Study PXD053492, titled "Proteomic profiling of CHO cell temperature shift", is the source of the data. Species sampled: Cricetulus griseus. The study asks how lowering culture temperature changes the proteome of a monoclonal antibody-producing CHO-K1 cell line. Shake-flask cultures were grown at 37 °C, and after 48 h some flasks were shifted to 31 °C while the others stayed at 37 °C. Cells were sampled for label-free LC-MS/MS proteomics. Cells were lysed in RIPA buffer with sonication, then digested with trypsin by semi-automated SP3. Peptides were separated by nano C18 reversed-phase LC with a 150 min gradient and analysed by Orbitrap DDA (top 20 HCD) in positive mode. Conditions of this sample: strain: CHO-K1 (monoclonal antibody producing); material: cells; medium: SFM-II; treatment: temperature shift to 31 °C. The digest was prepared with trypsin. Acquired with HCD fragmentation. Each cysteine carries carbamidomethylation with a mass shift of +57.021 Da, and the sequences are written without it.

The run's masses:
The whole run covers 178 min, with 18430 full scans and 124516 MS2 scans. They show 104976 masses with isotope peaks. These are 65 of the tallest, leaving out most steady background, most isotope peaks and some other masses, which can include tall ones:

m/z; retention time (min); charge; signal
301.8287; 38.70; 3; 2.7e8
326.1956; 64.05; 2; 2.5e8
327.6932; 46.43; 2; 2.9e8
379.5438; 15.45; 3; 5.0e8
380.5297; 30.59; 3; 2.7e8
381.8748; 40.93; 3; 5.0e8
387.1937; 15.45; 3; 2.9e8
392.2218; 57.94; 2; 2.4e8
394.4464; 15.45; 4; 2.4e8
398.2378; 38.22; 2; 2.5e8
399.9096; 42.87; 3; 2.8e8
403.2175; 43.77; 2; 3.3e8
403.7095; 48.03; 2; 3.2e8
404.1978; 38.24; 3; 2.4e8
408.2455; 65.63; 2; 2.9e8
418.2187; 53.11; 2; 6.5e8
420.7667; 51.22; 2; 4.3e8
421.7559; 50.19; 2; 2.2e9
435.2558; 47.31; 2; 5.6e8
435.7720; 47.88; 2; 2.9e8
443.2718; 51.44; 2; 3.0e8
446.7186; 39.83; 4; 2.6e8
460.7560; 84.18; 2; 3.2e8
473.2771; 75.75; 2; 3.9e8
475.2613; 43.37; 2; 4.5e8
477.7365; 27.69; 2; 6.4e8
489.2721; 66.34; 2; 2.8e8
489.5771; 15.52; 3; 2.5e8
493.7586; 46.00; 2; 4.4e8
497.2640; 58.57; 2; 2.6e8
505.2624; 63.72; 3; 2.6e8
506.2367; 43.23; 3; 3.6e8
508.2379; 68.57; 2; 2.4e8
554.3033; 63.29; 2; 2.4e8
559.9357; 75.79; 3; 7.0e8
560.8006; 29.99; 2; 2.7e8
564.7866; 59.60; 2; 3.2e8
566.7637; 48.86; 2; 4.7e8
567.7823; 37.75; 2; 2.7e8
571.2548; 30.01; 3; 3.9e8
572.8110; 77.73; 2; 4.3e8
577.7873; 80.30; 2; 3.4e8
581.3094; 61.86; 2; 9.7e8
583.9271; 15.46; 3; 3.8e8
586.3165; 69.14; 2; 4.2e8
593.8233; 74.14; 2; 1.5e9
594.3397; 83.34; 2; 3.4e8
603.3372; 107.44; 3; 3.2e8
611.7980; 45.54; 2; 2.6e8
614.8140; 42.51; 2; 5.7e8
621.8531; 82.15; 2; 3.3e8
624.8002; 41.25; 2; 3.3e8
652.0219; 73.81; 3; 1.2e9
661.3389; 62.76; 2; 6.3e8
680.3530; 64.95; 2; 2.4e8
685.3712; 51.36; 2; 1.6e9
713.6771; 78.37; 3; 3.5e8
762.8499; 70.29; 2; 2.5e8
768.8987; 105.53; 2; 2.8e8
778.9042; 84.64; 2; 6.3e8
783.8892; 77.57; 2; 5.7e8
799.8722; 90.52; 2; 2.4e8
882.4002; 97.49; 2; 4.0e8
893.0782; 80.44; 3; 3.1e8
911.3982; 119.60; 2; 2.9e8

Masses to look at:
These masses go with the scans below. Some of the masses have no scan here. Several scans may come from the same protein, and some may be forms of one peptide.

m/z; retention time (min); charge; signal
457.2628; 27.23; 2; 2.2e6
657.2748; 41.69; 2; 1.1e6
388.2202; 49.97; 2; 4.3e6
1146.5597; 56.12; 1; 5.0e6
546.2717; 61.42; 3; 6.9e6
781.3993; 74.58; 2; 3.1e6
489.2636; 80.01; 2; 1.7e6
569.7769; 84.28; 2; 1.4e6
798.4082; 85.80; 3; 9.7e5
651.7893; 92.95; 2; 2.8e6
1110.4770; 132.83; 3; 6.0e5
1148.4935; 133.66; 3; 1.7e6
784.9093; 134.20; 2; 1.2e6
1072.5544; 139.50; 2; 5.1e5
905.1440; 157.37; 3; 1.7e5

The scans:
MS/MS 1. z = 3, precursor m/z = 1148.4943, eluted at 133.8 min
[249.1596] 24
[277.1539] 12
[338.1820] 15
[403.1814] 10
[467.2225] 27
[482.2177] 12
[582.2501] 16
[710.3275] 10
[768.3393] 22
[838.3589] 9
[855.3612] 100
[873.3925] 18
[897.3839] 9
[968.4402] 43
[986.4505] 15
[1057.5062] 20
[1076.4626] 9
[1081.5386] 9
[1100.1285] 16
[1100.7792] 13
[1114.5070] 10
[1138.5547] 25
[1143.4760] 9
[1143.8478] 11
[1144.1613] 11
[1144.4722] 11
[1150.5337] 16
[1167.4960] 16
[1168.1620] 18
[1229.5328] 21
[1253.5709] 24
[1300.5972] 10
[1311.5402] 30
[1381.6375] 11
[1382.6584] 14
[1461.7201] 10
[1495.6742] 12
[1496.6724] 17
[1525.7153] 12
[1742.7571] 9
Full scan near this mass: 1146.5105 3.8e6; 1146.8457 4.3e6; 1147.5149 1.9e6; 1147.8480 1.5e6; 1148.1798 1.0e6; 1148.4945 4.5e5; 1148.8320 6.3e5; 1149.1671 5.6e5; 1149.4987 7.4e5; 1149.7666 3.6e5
Candidates, best first:
1) YIYDNVESQWQEFDMNQDGLISWDEYR | 99%
Fragment matches: a(2) at 249.16, b(2) at 277.15, y(2) at 338.18, y(3) at 467.22, y(4) at 582.25, y(5) at 768.34, y(6) at 855.36, b(7) at 897.38, y(7) at 968.44, y(8) at 1081.54, y(9) at 1138.55, y(10) at 1253.57, y(11) at 1381.64, y(12) at 1495.67, y(12) iso1 at 1496.67

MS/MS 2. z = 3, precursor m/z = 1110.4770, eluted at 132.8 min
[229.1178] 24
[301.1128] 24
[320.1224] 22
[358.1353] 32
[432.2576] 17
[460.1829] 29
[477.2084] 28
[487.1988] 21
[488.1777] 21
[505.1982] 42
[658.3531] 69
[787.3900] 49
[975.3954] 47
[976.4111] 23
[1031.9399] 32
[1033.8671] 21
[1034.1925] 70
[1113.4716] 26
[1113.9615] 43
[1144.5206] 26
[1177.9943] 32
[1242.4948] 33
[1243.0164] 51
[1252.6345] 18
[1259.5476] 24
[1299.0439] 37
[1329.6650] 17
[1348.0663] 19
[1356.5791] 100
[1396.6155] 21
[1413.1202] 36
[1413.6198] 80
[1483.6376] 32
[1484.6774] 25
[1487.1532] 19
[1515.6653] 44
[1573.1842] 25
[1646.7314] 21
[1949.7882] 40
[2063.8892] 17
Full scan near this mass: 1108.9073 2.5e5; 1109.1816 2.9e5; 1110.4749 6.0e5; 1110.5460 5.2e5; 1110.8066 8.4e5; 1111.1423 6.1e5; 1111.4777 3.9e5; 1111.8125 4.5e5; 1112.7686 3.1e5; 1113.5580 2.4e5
Candidates, best first:
1) NADGFIDLEEYIGDMYSHDGNADEPEWVK | 99%
Fragment matches: int(ID) at 229.12, b(3) at 301.11, int(DGF) at 320.12, b(4) at 358.14, y(3) at 432.26, a(5) at 477.21, b(5)-H2O at 487.20, b(5)-NH3 at 488.18, b(5) at 505.20, y(5) at 658.35, y(6) at 787.39, y(17)²⁺ at 975.40, y(18)²⁺ at 1031.94, y(19)²⁺ at 1113.47, y(10) at 1144.52, y(20)²⁺ at 1177.99, y(21)²⁺ at 1242.49, y(11) at 1259.55, y(22)²⁺ at 1299.04, y(23)-NH3²⁺ at 1348.07, y(23)²⁺ at 1356.58, y(12) at 1396.62, y(24)²⁺ at 1413.12, y(24)²⁺ iso1 at 1413.62, y(13) at 1483.64, y(17) at 1949.79

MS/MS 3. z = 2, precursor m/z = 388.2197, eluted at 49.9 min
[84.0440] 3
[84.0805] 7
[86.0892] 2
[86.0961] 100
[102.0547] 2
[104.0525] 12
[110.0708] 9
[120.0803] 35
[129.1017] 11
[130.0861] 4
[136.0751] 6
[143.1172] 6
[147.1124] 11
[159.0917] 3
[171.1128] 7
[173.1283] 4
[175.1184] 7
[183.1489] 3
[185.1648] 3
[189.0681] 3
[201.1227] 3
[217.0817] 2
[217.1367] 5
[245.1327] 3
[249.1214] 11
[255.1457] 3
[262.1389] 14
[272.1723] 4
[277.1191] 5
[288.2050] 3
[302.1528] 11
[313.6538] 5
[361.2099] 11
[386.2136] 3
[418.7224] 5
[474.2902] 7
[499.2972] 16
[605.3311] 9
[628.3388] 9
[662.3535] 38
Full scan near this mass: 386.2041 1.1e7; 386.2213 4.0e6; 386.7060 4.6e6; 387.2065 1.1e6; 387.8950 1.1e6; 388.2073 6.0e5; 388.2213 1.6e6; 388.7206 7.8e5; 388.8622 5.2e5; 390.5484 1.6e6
Candidates, best first:
1) LGMIVDK | 99%
Fragment matches: imm K-NH3 at 84.08, imm L/I at 86.10, imm M at 104.05, y(1)-H2O at 129.10, y(1)-NH3 at 130.09, a(2) at 143.12, y(1) at 147.11, b(2) at 171.11, int(GM) at 189.07, int(MI-CO) at 217.14, int(MI) at 245.13, y(2) at 262.14, b(3) at 302.15, y(3) at 361.21, y(4) at 474.29, y(5) at 605.33, y(6) at 662.35

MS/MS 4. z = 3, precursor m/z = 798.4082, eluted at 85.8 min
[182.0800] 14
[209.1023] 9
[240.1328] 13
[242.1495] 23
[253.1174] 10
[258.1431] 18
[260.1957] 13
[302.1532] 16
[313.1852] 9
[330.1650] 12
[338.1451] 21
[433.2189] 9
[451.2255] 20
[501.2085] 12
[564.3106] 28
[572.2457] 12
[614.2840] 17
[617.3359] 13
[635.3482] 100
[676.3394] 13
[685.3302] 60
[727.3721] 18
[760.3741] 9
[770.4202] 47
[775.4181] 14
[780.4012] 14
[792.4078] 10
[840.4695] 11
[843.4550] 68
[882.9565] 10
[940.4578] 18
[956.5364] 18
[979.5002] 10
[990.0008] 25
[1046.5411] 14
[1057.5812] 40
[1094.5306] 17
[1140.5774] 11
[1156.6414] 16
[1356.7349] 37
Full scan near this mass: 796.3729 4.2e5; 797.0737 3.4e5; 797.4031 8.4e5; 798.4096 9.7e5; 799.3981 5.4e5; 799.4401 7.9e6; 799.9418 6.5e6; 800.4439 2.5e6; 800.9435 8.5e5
Candidates, best first:
1) LGMIVDKIDADKDGFVTEGELK | 90%
Fragment matches: y(2) at 260.20, b(3) at 302.15, y(6)-NH3²⁺ at 330.17, y(6) at 676.34, b(14)-H2O²⁺ at 727.37, y(7) at 775.42, precursor-H2O³⁺ at 792.41, y(16)²⁺ at 882.96, y(17)²⁺ at 940.46, y(9) at 979.50, y(18)²⁺ at 990.00, y(19)²⁺ at 1046.54, y(10) at 1094.53, y(21)²⁺ at 1140.58

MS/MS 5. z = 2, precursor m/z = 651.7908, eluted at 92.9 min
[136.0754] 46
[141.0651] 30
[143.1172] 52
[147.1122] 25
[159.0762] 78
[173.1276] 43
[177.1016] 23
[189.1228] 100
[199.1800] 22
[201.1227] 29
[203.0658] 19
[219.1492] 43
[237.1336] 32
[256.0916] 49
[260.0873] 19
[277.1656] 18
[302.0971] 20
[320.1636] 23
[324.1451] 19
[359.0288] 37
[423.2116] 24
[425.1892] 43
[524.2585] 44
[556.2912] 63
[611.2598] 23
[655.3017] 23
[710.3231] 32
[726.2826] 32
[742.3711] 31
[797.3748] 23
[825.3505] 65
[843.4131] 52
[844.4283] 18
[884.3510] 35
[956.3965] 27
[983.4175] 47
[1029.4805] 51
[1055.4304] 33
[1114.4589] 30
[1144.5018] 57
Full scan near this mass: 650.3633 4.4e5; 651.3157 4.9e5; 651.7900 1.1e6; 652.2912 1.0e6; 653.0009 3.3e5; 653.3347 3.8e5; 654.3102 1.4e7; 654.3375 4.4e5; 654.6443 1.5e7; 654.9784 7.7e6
Candidates, best first:
1) ASDGETWHVMGL | 99%
Fragment matches: b(2)-H2O at 141.07, b(2) at 159.08, y(2) at 189.12, int(SD) at 203.07, int(HV) at 237.13, b(3)-H2O at 256.09, int(SDG) at 260.09, int(DGE) at 302.10, y(3) at 320.16, int(WH) at 324.15, int(WHV) at 423.21, int(TWH) at 425.19, int(TWHV) at 524.26, y(5) at 556.29, y(6) at 742.37, y(7) at 843.41, b(8) at 884.35, b(9) at 983.42, y(9) at 1029.48, b(10) at 1114.46, y(10) at 1144.50

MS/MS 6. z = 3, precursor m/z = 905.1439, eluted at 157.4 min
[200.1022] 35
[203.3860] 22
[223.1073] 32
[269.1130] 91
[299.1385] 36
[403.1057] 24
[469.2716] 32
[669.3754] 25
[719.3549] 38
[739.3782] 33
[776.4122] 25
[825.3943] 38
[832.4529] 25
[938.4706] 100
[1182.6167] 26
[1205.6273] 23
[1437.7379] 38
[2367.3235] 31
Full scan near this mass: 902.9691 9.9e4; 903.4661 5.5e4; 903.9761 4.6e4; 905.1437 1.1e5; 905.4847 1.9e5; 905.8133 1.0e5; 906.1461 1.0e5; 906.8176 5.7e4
Candidates, best first:
1) AQPSNPVMLPTMIGLLAEAGVQLLSY | 60%
Fragment matches: b(2) at 200.10, y(2) at 269.11, b(8) at 825.39, y(8)-H2O at 832.45, b(9) at 938.47, b(14) at 1437.74

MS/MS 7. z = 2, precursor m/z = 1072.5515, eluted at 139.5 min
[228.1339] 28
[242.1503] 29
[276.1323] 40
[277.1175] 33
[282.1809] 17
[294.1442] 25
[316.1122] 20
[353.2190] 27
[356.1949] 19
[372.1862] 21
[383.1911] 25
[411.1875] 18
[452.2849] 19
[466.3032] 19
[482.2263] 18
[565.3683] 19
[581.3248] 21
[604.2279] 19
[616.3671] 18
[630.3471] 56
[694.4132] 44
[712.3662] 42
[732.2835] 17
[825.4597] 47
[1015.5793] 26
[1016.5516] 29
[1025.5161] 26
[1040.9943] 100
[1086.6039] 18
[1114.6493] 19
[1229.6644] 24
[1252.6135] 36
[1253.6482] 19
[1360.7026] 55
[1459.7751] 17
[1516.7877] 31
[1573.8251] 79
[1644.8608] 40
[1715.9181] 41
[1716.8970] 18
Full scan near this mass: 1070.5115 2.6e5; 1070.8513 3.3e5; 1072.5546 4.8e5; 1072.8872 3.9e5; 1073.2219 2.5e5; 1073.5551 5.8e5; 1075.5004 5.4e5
Candidates, best first:
1) EEGIAAGGVMDVNTALQEVLK | 99%
Fragment matches: int(GIA) at 242.15, b(3) at 316.11, b(4)-H2O at 411.19, b(5)-H2O at 482.23, y(5) at 616.37, y(9) at 1015.58, y(10) at 1114.65, y(11) at 1229.66, y(12) at 1360.70, y(13) at 1459.78, y(14) at 1516.79, y(15) at 1573.83, y(16) at 1644.86, y(17) at 1715.92

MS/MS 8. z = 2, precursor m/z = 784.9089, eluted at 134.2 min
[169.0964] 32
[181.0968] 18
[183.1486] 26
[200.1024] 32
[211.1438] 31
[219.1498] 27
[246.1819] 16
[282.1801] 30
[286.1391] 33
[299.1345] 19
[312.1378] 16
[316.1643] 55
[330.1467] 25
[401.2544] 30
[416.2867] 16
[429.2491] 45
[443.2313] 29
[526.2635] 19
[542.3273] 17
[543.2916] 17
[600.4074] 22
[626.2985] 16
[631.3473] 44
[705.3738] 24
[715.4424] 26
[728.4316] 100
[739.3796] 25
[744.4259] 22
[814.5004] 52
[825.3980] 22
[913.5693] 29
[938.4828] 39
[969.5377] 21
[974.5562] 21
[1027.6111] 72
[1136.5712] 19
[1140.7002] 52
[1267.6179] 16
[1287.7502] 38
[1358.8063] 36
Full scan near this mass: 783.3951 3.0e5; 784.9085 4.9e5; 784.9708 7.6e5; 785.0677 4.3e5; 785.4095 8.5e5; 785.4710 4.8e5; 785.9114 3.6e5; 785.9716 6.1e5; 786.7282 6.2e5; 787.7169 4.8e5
Candidates, best first:
1) AQPSNPVMLPTMIGL | 85%
Fragment matches: b(2) at 200.10, y(6) at 631.35, y(7) at 744.43, b(8) at 825.40, b(9) at 938.48, y(9) at 974.56, b(11) at 1136.57, b(12) at 1267.62

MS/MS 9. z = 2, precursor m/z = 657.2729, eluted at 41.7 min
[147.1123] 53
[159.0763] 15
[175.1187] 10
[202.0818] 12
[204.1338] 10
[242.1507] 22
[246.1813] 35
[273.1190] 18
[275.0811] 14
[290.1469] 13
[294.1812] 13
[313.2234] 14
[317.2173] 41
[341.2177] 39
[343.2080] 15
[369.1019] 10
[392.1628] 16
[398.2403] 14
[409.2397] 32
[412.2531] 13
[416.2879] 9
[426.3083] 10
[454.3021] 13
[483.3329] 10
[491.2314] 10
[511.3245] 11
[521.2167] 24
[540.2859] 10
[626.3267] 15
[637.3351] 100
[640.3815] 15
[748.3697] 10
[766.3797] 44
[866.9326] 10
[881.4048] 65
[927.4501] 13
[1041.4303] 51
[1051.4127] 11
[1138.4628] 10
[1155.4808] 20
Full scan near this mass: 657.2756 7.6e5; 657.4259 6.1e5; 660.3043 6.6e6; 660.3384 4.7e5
Candidates, best first:
1) ASNCDEPMYVK | 99%
Fragment matches: y(1) at 147.11, b(2) at 159.08, int(SN) at 202.08, y(2) at 246.18, b(3) at 273.12, int(NC) at 275.08, int(PMY) at 392.16, y(3) at 409.24, int(PMYV) at 491.23, y(8)²⁺ at 521.22, y(4) at 540.29, y(5) at 637.34, y(6)-H2O at 748.37, y(6) at 766.38, y(7) at 881.40, y(8) at 1041.43, y(9)-NH3 at 1138.46, y(9) at 1155.48

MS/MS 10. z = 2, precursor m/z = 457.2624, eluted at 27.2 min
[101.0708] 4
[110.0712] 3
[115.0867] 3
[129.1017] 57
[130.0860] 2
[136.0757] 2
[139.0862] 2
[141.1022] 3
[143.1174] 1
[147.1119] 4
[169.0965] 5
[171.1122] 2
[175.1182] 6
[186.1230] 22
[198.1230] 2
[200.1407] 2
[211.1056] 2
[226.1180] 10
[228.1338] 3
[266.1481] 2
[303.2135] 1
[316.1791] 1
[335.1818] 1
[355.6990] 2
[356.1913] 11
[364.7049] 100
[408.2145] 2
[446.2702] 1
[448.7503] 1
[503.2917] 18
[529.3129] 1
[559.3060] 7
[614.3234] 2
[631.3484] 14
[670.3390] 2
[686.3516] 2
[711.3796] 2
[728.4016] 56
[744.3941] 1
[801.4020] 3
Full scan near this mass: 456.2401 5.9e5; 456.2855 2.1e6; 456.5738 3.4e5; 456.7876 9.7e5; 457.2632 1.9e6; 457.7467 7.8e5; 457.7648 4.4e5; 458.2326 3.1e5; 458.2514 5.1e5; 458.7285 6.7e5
Candidates, best first:
1) GKPQGTVAR | 99%
Fragment matches: imm Q at 101.07, int(VA-CO) at 143.12, b(2)-NH3 at 169.10, int(VA) at 171.11, y(1) at 175.12, b(2) at 186.12, b(5)-NH3²⁺ at 226.12, b(3)-NH3 at 266.15, y(6)²⁺ at 316.18, y(7)-H2O²⁺ at 355.70, y(7)-NH3²⁺ at 356.19, y(7)²⁺ at 364.70, y(4) at 446.27, precursor-NH3²⁺ at 448.75, y(5) at 503.29, y(6)-NH3 at 614.32, y(6) at 631.35, y(7)-NH3 at 711.38, y(7) at 728.40

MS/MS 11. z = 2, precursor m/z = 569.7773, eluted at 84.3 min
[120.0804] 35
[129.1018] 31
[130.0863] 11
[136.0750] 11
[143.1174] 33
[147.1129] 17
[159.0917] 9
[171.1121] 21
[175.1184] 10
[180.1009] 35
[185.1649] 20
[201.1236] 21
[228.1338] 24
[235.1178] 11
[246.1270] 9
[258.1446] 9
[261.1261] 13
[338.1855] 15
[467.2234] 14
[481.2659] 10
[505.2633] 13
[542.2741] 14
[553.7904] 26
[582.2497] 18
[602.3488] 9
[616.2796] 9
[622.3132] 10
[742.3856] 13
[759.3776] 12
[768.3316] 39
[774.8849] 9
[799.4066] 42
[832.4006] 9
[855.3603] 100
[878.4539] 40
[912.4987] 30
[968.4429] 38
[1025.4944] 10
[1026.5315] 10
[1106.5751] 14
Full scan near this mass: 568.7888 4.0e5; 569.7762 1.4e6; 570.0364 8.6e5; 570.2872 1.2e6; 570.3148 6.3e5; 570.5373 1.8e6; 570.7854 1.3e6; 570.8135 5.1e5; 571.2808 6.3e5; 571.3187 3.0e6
Against scan 1, the neutral mass is about 2304.92 Da lighter. Recurring here: scan 1's y(3), y(4), y(5), y(6) and y(7).
Candidates, best first:
1) GLISWDEYR | 99%
Fragment matches: imm Y at 136.08, a(2) at 143.12, imm W at 159.09, b(2) at 171.11, y(1) at 175.12, y(3) at 467.22, y(4) at 582.25, y(5) at 768.33, y(6) at 855.36, y(7) at 968.44

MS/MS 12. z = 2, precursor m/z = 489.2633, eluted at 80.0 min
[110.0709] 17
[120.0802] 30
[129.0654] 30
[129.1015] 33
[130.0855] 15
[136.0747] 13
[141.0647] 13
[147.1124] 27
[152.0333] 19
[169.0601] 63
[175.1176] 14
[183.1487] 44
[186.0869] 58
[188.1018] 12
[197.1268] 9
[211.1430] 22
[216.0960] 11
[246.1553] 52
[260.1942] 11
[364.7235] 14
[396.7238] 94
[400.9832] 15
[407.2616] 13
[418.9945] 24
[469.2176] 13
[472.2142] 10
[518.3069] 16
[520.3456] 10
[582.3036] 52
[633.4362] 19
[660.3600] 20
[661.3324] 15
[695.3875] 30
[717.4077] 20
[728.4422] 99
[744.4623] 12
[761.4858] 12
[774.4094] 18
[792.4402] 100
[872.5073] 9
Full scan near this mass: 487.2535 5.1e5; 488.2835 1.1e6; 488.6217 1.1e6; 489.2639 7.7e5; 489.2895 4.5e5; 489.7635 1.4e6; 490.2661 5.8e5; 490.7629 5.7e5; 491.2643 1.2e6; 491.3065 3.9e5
Candidates, best first:
1) GQPLLM[Oxidation]FR | 99%
Fragment matches: imm F at 120.08, b(2)-NH3 at 169.06, y(1) at 175.12, int(PL-CO) at 183.15, b(2) at 186.09, int(PL) at 211.14, y(6)-CH4SO²⁺ at 364.72, y(6)²⁺ at 396.72, y(3) at 469.22, y(4)-CH4SO at 518.31, y(4) at 582.30, y(5) at 695.39, y(6)-CH4SO at 728.44, y(6) at 792.44

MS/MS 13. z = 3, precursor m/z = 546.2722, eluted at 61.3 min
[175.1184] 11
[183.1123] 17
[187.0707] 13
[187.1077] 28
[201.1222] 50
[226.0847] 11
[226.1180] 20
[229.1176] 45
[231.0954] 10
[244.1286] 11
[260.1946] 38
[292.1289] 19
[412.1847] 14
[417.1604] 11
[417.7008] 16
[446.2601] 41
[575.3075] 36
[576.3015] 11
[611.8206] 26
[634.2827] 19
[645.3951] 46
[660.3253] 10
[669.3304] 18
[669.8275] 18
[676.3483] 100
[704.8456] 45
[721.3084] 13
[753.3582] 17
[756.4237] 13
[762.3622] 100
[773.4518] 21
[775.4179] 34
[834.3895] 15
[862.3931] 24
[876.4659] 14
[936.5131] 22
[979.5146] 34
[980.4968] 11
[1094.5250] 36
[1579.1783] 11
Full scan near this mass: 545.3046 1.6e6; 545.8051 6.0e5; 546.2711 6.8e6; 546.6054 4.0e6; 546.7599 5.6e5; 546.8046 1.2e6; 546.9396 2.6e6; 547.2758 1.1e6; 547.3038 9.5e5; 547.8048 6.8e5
Compared with scan 4, the neutral mass is about 756.41 Da lighter. The peaks in common include that scan's y(2), y(6), y(7), y(9) and y(10). Shifted by that mass, divided by the ion's charge: that scan's y(21)²⁺ to 762.36 (y(14)²⁺ here).
Candidates, best first:
1) IDADKDGFVTEGELK | 99%
Fragment matches: int(DA) at 187.07, a(2) at 201.12, b(2) at 229.12, int(TE) at 231.10, int(DK) at 244.13, y(2) at 260.19, int(TEGE) at 417.16, y(4) at 446.26, y(5) at 575.31, y(11)²⁺ at 611.82, y(12)-H2O²⁺ at 660.33, y(12)²⁺ at 669.33, y(12)²⁺ iso1 at 669.83, y(6) at 676.35, y(13)²⁺ at 704.85, y(14)-H2O²⁺ at 753.36, y(14)²⁺ at 762.36, y(7) at 775.42, b(8) at 862.39, y(9) at 979.51, y(10) at 1094.53

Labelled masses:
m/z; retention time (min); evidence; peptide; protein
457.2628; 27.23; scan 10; GKPQGTVAR; Ribosomal protein L10 (A0A8C2LMI8)
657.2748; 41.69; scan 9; ASNCDEPMYVK; Rps12
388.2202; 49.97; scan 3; LGMIVDK; a variant or close relative of Calumenin (G3GZ90)
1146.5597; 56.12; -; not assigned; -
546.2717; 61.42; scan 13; IDADKDGFVTEGELK; Calumenin (G3GZ90)
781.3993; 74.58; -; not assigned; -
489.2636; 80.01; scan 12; GQPLLM[Oxidation]FR; Phgdh
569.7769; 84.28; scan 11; GLISWDEYR; Calumenin (G3GZ90)
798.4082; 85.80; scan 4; LGMIVDKIDADKDGFVTEGELK; a variant or close relative of Calumenin (G3GZ90)
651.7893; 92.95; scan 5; ASDGETWHVMGL; Phgdh
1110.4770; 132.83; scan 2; NADGFIDLEEYIGDMYSHDGNADEPEWVK; Calumenin (G3GZ90)
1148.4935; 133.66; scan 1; YIYDNVESQWQEFDMNQDGLISWDEYR; Calumenin (G3GZ90)
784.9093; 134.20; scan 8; AQPSNPVMLPTMIGL; Phgdh
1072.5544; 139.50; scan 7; EEGIAAGGVMDVNTALQEVLK; Rps12
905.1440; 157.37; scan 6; AQPSNPVMLPTMIGLLAEAGVQLLSY (uncertain); Phgdh, if the peptide is right

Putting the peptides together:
- Scans 1, 2, 3, 4, 11 and 13: 6 peptides of Calumenin (I79_003123, G3GZ90) or of its close relatives.
- Scans 5, 8 and 12: 3 peptides of D-3-phosphoglycerate dehydrogenase (Phgdh, G3HP75). These scans cover residues 462-484 and 500-511 of its 533 residues. Scan 6 may belong here too.
- Scans 7 and 9: 2 peptides of 40S ribosomal protein S12 (Rps12, A0A061IHI0). These scans cover residues 3-23 and 53-63 of its 132 residues.